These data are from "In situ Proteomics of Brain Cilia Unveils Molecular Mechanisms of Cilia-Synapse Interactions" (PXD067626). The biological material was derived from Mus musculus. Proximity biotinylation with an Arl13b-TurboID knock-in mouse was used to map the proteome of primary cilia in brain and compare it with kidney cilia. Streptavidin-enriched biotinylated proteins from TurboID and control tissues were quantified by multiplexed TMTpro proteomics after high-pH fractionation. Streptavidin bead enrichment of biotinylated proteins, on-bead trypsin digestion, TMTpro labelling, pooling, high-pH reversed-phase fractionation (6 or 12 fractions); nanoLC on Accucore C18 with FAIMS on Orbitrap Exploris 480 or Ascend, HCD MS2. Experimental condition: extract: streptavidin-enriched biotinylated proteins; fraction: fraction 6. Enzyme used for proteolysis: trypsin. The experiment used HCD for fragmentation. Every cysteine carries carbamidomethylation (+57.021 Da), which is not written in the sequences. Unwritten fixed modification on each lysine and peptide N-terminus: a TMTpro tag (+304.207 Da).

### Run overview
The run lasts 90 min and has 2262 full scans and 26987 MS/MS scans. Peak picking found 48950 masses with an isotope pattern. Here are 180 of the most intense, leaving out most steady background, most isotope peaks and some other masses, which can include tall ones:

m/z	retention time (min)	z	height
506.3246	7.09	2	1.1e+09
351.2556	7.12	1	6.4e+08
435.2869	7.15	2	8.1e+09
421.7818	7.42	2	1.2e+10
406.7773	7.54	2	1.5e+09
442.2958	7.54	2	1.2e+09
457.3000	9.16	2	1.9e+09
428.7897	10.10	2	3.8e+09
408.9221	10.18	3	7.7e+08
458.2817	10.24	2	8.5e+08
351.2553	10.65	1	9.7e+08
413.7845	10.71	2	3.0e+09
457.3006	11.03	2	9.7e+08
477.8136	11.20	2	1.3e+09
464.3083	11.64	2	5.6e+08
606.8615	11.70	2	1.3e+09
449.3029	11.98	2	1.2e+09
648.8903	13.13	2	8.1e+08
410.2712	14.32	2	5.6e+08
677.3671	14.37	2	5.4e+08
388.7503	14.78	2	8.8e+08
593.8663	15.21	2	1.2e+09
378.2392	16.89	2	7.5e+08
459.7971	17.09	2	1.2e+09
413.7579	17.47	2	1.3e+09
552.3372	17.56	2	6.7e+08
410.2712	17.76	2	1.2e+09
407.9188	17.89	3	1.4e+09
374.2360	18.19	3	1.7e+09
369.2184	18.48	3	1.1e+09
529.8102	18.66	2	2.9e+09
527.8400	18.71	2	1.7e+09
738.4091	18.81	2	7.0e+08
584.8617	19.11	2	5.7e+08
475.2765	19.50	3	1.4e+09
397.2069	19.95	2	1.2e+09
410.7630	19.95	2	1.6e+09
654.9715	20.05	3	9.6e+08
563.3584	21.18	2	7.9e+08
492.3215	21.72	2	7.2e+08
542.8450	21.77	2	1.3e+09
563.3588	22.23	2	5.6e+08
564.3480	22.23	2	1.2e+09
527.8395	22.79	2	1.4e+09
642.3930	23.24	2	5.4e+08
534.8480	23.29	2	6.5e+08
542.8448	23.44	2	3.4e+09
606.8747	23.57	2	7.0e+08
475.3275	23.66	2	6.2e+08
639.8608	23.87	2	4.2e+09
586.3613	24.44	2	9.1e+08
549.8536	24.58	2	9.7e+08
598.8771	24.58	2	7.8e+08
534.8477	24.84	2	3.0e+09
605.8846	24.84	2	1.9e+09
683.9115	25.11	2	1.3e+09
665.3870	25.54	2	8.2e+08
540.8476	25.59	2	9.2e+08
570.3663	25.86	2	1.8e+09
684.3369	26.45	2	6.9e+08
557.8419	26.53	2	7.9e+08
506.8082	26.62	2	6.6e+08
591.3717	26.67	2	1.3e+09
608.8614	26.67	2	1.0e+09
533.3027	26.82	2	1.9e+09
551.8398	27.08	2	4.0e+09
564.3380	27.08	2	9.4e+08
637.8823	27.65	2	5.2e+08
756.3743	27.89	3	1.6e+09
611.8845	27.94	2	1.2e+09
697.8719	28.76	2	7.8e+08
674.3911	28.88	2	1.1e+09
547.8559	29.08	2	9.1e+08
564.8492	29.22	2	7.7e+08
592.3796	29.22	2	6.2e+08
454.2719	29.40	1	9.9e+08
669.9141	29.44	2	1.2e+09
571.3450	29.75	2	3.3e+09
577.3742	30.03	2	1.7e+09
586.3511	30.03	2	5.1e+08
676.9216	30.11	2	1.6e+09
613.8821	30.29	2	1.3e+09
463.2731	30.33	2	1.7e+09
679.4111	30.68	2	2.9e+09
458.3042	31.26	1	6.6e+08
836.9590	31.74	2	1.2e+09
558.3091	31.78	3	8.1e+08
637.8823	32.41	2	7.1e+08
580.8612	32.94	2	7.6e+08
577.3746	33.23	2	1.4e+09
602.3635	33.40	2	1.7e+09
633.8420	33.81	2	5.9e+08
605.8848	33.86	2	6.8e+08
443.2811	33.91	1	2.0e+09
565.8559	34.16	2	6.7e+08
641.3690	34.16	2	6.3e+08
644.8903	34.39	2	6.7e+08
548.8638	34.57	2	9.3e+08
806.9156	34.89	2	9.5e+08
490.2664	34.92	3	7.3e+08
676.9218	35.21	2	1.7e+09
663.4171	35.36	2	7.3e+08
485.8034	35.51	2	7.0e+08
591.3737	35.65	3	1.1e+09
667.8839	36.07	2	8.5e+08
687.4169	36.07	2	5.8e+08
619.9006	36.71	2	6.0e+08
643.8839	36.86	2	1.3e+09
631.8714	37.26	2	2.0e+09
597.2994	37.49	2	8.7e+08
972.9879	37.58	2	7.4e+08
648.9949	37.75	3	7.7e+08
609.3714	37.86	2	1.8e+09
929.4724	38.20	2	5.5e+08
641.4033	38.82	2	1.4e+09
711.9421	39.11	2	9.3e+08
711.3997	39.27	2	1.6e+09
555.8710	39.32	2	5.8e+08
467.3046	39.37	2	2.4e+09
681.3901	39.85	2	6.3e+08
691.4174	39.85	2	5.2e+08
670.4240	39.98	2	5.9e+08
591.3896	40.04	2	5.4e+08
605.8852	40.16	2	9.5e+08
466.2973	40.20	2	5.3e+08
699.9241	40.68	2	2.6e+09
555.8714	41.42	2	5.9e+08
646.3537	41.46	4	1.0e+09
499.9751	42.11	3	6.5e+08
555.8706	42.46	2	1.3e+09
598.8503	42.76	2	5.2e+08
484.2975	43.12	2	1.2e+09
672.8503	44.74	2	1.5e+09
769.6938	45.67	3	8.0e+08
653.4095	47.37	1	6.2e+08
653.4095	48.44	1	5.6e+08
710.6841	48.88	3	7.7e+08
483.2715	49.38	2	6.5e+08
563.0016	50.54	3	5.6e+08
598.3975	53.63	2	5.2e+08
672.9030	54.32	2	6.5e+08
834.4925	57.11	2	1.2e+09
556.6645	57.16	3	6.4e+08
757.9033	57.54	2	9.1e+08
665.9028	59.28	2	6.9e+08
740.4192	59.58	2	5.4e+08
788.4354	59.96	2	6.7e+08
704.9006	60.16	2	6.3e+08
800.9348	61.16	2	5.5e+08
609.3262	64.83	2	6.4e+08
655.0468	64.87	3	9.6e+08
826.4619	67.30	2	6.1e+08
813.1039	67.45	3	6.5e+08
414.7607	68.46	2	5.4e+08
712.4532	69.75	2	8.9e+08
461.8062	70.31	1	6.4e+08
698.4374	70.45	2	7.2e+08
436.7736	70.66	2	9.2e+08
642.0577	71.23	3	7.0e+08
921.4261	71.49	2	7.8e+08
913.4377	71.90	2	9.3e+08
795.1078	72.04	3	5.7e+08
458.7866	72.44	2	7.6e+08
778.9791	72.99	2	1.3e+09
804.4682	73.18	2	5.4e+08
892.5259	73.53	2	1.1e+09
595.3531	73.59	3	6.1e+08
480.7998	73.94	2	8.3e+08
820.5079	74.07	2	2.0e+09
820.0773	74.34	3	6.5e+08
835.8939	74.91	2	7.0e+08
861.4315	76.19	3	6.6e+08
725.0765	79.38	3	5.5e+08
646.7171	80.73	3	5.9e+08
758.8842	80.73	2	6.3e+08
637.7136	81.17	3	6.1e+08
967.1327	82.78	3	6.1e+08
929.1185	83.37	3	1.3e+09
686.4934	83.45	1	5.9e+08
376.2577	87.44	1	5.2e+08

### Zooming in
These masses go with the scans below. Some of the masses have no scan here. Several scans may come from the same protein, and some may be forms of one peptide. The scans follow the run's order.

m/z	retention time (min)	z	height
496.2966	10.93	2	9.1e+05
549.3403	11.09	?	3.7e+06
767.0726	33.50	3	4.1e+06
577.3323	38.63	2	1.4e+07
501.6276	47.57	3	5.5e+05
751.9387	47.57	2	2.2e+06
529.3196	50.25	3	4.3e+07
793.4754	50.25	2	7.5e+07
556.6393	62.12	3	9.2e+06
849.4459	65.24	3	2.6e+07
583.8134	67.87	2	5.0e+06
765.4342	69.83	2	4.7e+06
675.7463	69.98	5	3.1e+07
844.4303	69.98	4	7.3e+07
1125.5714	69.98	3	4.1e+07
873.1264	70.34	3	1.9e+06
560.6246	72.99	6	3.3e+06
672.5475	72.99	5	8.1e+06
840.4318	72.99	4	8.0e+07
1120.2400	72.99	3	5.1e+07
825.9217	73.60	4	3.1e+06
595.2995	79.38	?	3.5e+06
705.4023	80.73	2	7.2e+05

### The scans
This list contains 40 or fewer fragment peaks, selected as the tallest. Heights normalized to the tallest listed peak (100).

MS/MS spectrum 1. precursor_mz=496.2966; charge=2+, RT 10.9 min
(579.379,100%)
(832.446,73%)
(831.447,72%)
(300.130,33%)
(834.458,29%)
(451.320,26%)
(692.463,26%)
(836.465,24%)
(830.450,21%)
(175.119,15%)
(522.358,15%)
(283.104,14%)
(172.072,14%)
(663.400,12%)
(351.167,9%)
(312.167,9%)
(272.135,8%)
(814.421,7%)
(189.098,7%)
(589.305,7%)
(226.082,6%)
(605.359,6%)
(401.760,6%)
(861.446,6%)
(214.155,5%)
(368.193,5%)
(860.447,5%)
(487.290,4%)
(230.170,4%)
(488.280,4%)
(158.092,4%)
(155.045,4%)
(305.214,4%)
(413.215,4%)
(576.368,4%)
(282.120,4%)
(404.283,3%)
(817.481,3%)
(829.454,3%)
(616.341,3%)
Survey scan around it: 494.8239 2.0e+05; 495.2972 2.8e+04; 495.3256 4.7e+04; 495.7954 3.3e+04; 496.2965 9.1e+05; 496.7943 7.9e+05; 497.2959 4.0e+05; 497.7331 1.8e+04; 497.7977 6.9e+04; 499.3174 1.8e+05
ID: ATVSPGR (confidence 90%)
Assignments:
- y1-NH3, 158.092
- y1, 175.119
- tag ion, 305.214
- y3-NH3, 312.167
- precursor-H2O++, 487.290
- b3, 576.368
- y6, 616.341
- b4, 663.400
- b6, 817.481

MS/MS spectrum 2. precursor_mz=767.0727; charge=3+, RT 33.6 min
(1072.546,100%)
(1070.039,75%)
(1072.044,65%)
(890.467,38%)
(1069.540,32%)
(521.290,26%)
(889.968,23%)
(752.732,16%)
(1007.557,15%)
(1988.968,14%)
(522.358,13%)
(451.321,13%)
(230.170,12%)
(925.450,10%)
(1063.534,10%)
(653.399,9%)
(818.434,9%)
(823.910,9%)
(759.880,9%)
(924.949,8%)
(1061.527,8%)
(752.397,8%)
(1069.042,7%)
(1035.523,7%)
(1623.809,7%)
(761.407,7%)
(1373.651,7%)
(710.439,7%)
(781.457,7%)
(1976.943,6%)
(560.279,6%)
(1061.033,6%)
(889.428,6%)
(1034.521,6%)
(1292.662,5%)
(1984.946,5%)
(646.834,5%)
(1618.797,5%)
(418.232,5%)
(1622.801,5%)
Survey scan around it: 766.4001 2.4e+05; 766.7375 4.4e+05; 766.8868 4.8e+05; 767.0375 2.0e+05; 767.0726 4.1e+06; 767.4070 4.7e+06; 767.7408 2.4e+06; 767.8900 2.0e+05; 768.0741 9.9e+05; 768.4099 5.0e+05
ID: TN[Deamidated]GTRPQMTPEQMAK (confidence 98%)
Assignments:
- b5++, 418.232
- y1, 451.321
- b2, 521.290
- y2, 522.358
- b9++, 646.834
- y3, 653.399
- b11++, 759.880
- y4, 781.457
- b5-NH3, 818.434
- b12++, 823.910
- b13++, 889.428
- y13++, 889.968
- y13++ iso1, 890.467
- b14++, 924.949
- b14++ iso1, 925.450
- y6, 1007.557
- b9, 1292.662

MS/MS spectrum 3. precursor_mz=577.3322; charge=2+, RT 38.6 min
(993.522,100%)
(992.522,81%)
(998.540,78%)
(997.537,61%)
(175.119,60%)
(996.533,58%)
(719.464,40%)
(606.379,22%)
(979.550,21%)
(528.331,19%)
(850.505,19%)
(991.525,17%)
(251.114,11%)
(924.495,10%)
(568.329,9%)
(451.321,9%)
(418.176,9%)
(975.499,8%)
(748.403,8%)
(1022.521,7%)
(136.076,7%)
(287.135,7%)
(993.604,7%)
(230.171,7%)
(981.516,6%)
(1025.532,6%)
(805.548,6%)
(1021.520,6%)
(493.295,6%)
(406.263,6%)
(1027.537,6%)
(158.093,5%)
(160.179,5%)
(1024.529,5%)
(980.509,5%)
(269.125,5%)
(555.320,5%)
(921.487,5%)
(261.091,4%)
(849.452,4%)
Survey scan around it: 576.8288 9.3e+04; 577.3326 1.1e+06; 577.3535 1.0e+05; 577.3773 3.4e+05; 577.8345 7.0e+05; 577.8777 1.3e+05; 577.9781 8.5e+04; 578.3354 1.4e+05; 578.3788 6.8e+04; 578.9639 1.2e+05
ID: TSLLMER (confidence 99%)
Assignments:
- y1-NH3, 158.093
- y1, 175.119
- y2-NH3, 287.135
- b1, 406.263
- y3-NH3, 418.176
- b2, 493.295
- precursor-H2O++, 568.329
- b3, 606.379
- b4, 719.464
- y6, 748.403
- b5, 850.505
- b6, 979.550

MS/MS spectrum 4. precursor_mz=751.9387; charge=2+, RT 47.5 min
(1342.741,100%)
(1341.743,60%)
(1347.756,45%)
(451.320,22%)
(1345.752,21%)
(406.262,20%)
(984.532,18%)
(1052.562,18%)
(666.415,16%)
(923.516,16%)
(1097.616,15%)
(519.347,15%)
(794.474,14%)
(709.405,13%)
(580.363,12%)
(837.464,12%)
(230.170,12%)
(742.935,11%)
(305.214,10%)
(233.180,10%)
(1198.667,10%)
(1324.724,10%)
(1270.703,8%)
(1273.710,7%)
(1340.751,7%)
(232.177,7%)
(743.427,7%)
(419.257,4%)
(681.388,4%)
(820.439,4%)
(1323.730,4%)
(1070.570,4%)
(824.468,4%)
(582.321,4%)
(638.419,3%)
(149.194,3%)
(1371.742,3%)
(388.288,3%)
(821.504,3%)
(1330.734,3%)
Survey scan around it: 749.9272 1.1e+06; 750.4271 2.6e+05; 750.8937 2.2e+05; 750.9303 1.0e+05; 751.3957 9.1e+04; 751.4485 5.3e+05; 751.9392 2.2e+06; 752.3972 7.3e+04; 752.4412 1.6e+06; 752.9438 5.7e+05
ID: TLFQEEK (confidence 99%)
Assignments:
- tag ion, 305.214
- b1, 406.262
- y1, 451.320
- b2, 519.347
- y2, 580.363
- a3, 638.419
- b3, 666.415
- y3, 709.405
- precursor-H2O++, 742.935
- precursor-NH3++, 743.427
- b4, 794.474
- y4-NH3, 820.439
- y4, 837.464
- b5, 923.516
- y5, 984.532
- b6, 1052.562
- y6, 1097.616

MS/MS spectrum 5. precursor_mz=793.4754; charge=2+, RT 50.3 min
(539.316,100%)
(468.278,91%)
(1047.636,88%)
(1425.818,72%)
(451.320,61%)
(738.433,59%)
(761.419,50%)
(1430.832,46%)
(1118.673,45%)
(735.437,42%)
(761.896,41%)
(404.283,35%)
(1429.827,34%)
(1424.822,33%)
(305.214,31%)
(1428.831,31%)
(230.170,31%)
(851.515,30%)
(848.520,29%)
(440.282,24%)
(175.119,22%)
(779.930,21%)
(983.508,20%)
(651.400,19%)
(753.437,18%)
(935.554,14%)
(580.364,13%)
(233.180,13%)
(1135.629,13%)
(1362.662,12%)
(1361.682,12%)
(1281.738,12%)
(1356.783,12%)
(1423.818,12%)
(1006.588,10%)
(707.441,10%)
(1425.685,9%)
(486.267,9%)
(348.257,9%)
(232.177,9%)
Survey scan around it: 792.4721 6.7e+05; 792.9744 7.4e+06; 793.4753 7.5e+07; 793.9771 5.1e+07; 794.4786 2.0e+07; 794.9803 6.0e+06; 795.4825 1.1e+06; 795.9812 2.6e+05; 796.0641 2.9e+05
ID: YAPVISAEK (confidence 99%)
Assignments:
- tag ion, 305.214
- a1, 440.282
- y1, 451.320
- b1, 468.278
- b2, 539.316
- y2, 580.364
- y3, 651.400
- a4, 707.441
- b4, 735.437
- y4, 738.433
- b5, 848.520
- y5, 851.515
- b6, 935.554
- b7, 1006.588
- y7, 1047.636
- y8, 1118.673
- b8, 1135.629

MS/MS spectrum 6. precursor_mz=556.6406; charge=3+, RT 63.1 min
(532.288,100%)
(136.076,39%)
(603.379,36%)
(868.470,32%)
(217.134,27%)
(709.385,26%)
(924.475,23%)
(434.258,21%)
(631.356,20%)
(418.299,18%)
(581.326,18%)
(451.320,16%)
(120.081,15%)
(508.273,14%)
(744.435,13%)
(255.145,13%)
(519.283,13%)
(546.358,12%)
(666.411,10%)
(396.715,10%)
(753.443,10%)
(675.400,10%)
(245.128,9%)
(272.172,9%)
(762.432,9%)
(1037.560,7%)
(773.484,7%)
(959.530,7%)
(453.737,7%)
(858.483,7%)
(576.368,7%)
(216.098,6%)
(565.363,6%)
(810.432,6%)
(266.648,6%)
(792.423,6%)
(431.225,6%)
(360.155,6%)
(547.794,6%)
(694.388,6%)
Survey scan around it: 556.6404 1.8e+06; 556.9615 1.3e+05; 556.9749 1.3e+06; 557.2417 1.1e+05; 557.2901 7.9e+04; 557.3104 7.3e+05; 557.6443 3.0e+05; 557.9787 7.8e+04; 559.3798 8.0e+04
ID: EFQTNLVPYPR (confidence 99%)
Assignments:
- imm(F), 120.081
- imm(Y), 136.076
- int(TN), 216.098
- y2-NH3, 255.145
- y4++, 266.648
- y2, 272.172
- b1, 434.258
- y4, 532.288
- b2, 581.326
- y5, 631.356
- b3, 709.385
- y6, 744.435
- b4-H2O, 792.423
- b4, 810.432
- y7, 858.483
- b5, 924.475
- y8, 959.530
- b6, 1037.560

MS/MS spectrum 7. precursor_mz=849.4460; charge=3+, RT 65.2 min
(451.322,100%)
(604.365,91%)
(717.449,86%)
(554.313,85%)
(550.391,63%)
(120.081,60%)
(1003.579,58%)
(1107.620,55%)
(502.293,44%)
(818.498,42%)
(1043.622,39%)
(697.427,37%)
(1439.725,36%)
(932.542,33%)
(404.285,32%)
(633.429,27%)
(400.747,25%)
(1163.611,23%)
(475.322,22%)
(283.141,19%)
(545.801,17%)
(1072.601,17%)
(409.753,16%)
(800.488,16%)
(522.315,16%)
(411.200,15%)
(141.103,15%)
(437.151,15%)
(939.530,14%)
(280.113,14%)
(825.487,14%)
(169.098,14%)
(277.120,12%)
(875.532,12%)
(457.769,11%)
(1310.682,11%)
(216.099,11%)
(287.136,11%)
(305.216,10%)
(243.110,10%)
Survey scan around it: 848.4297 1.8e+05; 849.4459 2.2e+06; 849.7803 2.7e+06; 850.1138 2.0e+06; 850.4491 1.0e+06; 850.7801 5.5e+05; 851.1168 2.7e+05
ID: VAEITNACFEPANQM[Oxidation]VK (confidence 99%)
Assignments:
- imm(F), 120.081
- int(PA-CO), 141.103
- int(PA), 169.098
- int(TN), 216.099
- int(NQ), 243.110
- int(FE), 277.120
- int(PAN), 283.141
- int(TNA), 287.136
- tag ion, 305.216
- b1, 404.285
- int(PANQ), 411.200
- int(CFE), 437.151
- y1, 451.322
- b2, 475.322
- y7-CH4SO++, 522.315
- y7-NH3++, 545.801
- y2, 550.391
- y7++, 554.313
- b3, 604.365
- y3-CH4SO, 633.429
- y3, 697.427
- b4, 717.449
- b5-H2O, 800.488
- b5, 818.498
- y4, 825.487
- y5-CH4SO, 875.532
- b6, 932.542
- y5, 939.530
- b7, 1003.579
- y7-CH4SO, 1043.622
- y7, 1107.620
- b8, 1163.611
- b9, 1310.682
- b10, 1439.725

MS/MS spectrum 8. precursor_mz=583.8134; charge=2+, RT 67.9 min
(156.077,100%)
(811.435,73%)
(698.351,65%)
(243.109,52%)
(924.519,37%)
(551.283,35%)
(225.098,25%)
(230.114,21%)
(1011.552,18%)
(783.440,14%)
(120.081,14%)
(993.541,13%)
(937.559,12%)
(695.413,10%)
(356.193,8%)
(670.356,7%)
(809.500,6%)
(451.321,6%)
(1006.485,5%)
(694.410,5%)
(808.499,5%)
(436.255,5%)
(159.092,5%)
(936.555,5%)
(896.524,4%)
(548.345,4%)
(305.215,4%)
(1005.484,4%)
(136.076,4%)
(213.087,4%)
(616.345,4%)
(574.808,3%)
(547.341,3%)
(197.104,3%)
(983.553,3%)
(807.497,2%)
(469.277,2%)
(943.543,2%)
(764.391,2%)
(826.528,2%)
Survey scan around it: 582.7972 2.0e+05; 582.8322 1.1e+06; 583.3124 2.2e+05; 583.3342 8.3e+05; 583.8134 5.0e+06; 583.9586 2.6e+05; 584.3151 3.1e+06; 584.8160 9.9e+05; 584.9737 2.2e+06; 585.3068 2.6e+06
ID: MDFILSH (confidence 99%)
Assignments:
- imm(F), 120.081
- y1, 156.077
- y2-H2O, 225.098
- y2, 243.109
- tag ion, 305.215
- y3, 356.193
- b1, 436.255
- y4, 469.277
- b2, 551.283
- precursor-H2O++, 574.808
- y5, 616.345
- a3, 670.356
- b3, 698.351
- a4, 783.440
- b4, 811.435
- a5, 896.524
- b5, 924.519
- a6, 983.553
- b6-H2O, 993.541
- b6, 1011.552

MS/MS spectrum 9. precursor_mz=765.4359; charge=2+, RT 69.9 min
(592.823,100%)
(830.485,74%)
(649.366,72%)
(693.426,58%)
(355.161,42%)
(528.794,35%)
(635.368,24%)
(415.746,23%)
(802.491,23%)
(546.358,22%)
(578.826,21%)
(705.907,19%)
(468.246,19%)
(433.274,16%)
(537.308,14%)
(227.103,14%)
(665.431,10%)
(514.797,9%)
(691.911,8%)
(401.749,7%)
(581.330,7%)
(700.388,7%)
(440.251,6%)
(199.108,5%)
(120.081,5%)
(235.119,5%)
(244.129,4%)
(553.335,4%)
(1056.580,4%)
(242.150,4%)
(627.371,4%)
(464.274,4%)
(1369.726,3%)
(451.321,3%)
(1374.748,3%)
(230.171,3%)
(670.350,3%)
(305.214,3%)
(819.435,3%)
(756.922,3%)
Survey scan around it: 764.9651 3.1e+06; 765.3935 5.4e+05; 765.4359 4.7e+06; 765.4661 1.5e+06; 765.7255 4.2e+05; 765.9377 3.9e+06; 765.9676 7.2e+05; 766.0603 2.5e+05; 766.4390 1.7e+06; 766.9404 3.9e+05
ID: QLFHPEQLIT (confidence 99%)
Assignments:
- imm(F), 120.081
- int(PE-CO), 199.108
- int(PE), 227.103
- int(HP), 235.119
- int(QL), 242.150
- tag ion, 305.214
- int(PEQ), 355.161
- b1, 433.274
- b5++, 464.274
- int(PEQL), 468.246
- b6++, 528.794
- b2, 546.358
- int(PEQLI), 581.330
- b7++, 592.823
- b8++, 649.366
- a3, 665.431
- b3, 693.426
- y6, 700.388
- b9++, 705.907
- precursor-NH3++, 756.922
- a4, 802.491
- y7-H2O, 819.435
- b4, 830.485
- b6, 1056.580

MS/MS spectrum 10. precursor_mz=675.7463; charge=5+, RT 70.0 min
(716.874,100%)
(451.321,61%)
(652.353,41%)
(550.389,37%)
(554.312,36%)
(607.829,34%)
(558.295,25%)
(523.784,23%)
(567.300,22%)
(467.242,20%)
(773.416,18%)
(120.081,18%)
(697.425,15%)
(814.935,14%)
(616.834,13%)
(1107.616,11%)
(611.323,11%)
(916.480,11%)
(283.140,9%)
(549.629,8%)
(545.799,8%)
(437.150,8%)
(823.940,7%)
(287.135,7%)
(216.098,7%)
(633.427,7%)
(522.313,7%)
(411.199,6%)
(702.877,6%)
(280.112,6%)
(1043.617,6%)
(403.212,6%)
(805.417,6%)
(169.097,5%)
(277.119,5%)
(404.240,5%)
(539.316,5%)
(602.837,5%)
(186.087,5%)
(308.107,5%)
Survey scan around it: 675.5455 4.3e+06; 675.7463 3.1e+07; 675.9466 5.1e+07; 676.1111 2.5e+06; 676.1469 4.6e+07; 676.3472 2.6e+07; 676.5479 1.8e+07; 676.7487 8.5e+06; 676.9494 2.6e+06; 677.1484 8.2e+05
Against scan 7, this peptide measures about 828.38 Da heavier. Recurring here: scan 7's y1, y2, y3, y7 and y7++.
ID: AYHEQLSVAEITNACFEPANQM[Oxidation]VK (confidence 99%)
Assignments:
- imm(F), 120.081
- int(PA), 169.097
- int(NA), 186.087
- int(TN), 216.098
- int(FE), 277.119
- int(CF-CO), 280.112
- int(PAN), 283.140
- int(TNA), 287.135
- int(CF), 308.107
- b4++, 403.212
- int(PANQ), 411.199
- int(CFE), 437.150
- y1, 451.321
- b5++, 467.242
- y7-CH4SO++, 522.313
- b6++, 523.784
- b2, 539.316
- y7-NH3++, 545.799
- y2, 550.389
- y7++, 554.312
- b7-H2O++, 558.295
- b7++, 567.300
- b8-H2O++, 607.829
- b8++, 616.834
- y3-CH4SO, 633.427
- b9++, 652.353
- y3, 697.425
- b10++, 716.874
- b11++, 773.416
- b4, 805.417
- b12-H2O++, 814.935
- b12++, 823.940
- b14++, 916.480
- y7-CH4SO, 1043.617
- y7, 1107.616

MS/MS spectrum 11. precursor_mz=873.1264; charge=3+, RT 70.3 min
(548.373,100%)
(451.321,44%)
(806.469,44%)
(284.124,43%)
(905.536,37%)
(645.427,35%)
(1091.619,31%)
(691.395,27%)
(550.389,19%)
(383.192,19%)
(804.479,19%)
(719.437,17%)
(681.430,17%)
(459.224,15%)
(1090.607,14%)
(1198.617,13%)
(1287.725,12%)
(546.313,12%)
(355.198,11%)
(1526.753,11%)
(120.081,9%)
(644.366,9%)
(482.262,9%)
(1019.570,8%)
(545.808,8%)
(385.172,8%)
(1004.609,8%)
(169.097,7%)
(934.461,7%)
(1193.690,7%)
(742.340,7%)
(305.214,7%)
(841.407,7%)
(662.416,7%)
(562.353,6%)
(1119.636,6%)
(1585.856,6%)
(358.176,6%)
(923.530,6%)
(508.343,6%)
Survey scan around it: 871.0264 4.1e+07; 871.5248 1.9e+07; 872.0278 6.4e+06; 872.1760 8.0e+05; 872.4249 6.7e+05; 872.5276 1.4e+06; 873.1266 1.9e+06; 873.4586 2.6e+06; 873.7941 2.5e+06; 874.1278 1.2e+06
ID: SVAEITNACFEPANQMVK (confidence 99%)
Assignments:
- imm(F), 120.081
- tag ion, 305.214
- y1, 451.321
- y7++, 546.313
- y2, 550.389
- b3, 562.353
- y3, 681.430
- b4, 691.395
- b5, 804.479
- y5, 923.530
- b7, 1019.570
- b8, 1090.607
- y7, 1091.619
- b11, 1526.753

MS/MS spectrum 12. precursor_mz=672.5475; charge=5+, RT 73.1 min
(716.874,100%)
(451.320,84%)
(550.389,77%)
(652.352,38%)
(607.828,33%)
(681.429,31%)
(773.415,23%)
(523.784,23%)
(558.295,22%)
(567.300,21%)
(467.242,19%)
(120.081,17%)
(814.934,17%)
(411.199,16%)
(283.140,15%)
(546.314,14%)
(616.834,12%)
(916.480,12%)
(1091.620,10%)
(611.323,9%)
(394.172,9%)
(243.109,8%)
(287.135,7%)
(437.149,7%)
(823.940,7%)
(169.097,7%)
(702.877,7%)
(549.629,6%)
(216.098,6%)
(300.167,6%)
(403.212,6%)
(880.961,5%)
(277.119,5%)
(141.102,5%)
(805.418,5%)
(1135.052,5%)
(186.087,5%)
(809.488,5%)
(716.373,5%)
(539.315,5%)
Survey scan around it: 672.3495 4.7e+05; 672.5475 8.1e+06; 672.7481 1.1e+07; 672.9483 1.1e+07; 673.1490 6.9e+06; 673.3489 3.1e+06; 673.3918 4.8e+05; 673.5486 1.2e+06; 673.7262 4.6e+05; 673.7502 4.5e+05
Compared with scan 10, the neutral mass is about 15.99 Da lighter. Recurring here: that scan's b8++, b9++, b10++, b11++, b12++, b14++, y1 and y2. Moved by the same mass, divided by the ion's charge: scan 10's y3 to 681.429, y7 to 1091.620, y7++ to 546.314.
ID: AYHEQLSVAEITNACFEPANQMVK (confidence 99%)
Assignments:
- imm(F), 120.081
- int(PA-CO), 141.102
- int(PA), 169.097
- int(NA), 186.087
- int(TN), 216.098
- int(NQ), 243.109
- int(FE), 277.119
- int(PAN), 283.140
- int(TNA), 287.135
- b4++, 403.212
- int(PANQ), 411.199
- int(CFE), 437.149
- y1, 451.320
- b5++, 467.242
- b6++, 523.784
- b2, 539.315
- y7++, 546.314
- y2, 550.389
- b7-H2O++, 558.295
- b7++, 567.300
- b8-H2O++, 607.828
- b8++, 616.834
- b9++, 652.352
- y3, 681.429
- b10++, 716.874
- b11++, 773.415
- b4, 805.418
- y4, 809.488
- b12-H2O++, 814.934
- b12++, 823.940
- b13++, 880.961
- b14++, 916.480
- y7, 1091.620

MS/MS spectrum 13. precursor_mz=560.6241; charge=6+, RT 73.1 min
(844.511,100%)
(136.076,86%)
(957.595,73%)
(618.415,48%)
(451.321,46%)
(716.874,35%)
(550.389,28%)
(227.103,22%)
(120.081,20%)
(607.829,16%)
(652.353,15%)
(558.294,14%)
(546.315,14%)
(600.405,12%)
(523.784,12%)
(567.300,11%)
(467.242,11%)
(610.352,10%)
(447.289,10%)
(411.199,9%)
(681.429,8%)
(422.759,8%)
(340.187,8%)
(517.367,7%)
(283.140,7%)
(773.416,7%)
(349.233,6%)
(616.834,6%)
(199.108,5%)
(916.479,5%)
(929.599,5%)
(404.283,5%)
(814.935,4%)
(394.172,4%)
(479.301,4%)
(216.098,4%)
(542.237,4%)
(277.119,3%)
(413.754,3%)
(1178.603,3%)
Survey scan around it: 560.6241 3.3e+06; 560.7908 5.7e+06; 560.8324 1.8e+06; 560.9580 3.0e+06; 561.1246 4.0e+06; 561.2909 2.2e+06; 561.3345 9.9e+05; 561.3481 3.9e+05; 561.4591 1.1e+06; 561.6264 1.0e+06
Same neutral mass as scan 12, at another charge and at about the same time. Recurring here: that scan's b9++, b10++, b11++, b14++, y1, y2, y3 and y7++.
ID: AYHEQLSVAEITNACFEPANQMVK (confidence 99%)
Assignments:
- imm(F), 120.081
- imm(Y), 136.076
- int(EP-CO), 199.108
- int(TN), 216.098
- int(EP), 227.103
- int(FE), 277.119
- int(PAN), 283.140
- int(PANQ), 411.199
- y1, 451.321
- b5++, 467.242
- b6++, 523.784
- int(PANQM), 542.237
- y7++, 546.315
- y2, 550.389
- b7-H2O++, 558.294
- b7++, 567.300
- b8-H2O++, 607.829
- b8++, 616.834
- b9++, 652.353
- y3, 681.429
- b10++, 716.874
- b11++, 773.416
- b12-H2O++, 814.935
- b14++, 916.479

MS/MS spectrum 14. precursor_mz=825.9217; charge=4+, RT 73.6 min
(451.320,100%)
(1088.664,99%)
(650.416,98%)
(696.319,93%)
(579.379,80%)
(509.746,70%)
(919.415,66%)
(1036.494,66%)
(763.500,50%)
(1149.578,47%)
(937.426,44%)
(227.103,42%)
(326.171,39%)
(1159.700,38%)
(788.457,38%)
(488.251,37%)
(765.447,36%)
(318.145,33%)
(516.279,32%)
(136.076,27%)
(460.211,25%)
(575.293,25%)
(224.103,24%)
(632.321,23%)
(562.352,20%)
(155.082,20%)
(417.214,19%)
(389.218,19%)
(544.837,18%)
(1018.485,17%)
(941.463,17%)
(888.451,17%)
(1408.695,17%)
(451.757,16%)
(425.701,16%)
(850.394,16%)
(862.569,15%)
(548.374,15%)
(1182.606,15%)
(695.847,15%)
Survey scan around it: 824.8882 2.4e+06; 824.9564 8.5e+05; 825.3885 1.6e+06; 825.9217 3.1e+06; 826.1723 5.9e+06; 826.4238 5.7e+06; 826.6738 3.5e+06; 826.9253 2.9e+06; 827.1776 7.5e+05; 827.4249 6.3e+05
ID: PSIYHEPSTIGSMALTEGALCQHDLIR (confidence 60%)
Assignments:
- imm(Y), 136.076
- b5++, 451.757
- b6++, 516.279
- b4, 765.447
- b14++, 888.451
- y7, 941.463
- y10, 1182.606

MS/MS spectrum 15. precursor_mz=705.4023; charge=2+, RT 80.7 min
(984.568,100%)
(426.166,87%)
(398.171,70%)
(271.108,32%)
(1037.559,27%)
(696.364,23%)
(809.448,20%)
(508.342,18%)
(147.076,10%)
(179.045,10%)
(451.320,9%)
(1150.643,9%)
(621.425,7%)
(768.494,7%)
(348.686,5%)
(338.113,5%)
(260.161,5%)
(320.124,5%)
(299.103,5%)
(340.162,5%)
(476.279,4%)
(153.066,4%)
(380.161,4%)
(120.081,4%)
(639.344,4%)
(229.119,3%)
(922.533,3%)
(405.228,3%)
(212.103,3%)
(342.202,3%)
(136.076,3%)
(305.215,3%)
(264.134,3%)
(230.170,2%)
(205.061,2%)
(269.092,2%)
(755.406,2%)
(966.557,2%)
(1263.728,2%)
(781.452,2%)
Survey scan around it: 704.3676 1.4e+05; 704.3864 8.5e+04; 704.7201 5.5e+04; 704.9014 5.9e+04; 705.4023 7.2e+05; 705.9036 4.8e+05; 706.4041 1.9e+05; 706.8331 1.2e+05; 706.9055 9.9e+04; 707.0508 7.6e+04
ID: GNYGLLDLIQ (confidence 99%)
Assignments:
- imm(Y), 136.076
- y1, 147.076
- y2, 260.161
- tag ion, 305.215
- int(LLD), 342.202
- b2, 476.279
- b3, 639.344
- b4, 696.364
- a5, 781.452
- b5, 809.448
- b6, 922.533
- b7, 1037.559
- b8, 1150.643
- b9, 1263.728

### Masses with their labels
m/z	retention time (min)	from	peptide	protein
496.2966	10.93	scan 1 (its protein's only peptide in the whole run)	ATVSPGR	Tmem177 (rests on one peptide)
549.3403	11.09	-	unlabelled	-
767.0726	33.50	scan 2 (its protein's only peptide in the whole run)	TN[Deamidated]GTRPQMTPEQMAK	Myo6 (rests on one peptide)
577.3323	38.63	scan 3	TSLLMER	Tuba1a (or a close relative)
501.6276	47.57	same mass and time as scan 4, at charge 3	TLFQEEK	Uggt1 (or a close relative)
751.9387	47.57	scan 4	TLFQEEK	Uggt1 (or a close relative)
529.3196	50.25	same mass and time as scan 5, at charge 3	YAPVISAEK	Tuba1a (or a close relative)
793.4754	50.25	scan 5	YAPVISAEK	Tuba1a (or a close relative)
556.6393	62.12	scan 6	EFQTNLVPYPR	Tuba1a (or a close relative)
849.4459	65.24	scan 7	VAEITNACFEPANQM[Oxidation]VK	Tuba1a (or a close relative)
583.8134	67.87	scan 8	MDFILSH	Uggt1
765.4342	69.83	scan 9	QLFHPEQLIT	Tuba1a (or a close relative)
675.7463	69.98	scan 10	AYHEQLSVAEITNACFEPANQM[Oxidation]VK	Tuba1a (or a close relative)
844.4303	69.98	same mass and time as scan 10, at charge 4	AYHEQLSVAEITNACFEPANQM[Oxidation]VK	Tuba1a (or a close relative)
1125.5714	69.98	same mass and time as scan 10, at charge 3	AYHEQLSVAEITNACFEPANQM[Oxidation]VK	Tuba1a (or a close relative)
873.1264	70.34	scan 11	SVAEITNACFEPANQMVK	Tuba1a (or a close relative)
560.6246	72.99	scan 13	AYHEQLSVAEITNACFEPANQMVK	Tuba1a (or a close relative)
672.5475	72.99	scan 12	AYHEQLSVAEITNACFEPANQMVK	Tuba1a (or a close relative)
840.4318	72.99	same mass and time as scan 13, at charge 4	AYHEQLSVAEITNACFEPANQMVK	Tuba1a (or a close relative)
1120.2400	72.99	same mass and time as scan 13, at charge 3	AYHEQLSVAEITNACFEPANQMVK	Tuba1a (or a close relative)
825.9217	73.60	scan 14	PSIYHEPSTIGSMALTEGALCQHDLIR (uncertain)	Hycc2, if the peptide is right
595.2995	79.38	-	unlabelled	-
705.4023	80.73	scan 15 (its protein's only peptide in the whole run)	GNYGLLDLIQ	Nlgn1 (rests on one peptide)

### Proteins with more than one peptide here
- Scans 3, 5, 6, 7, 9, 10, 11, 12 and 13: 7 peptides of Tubulin alpha-1A chain (Tuba1a, P68369). These scans cover residues 85-94, 150-156, 254-264 and 272-304 of its 451 residues. Each could also come from a close relative.
- Scans 4 and 8: 2 peptides of UDP-glucose:glycoprotein glucosyltransferase 1 (Uggt1, Q6P5E4). These scans cover residues 870-876 and 1525-1531 of its 1551 residues. 1 of the peptides could also come from a close relative.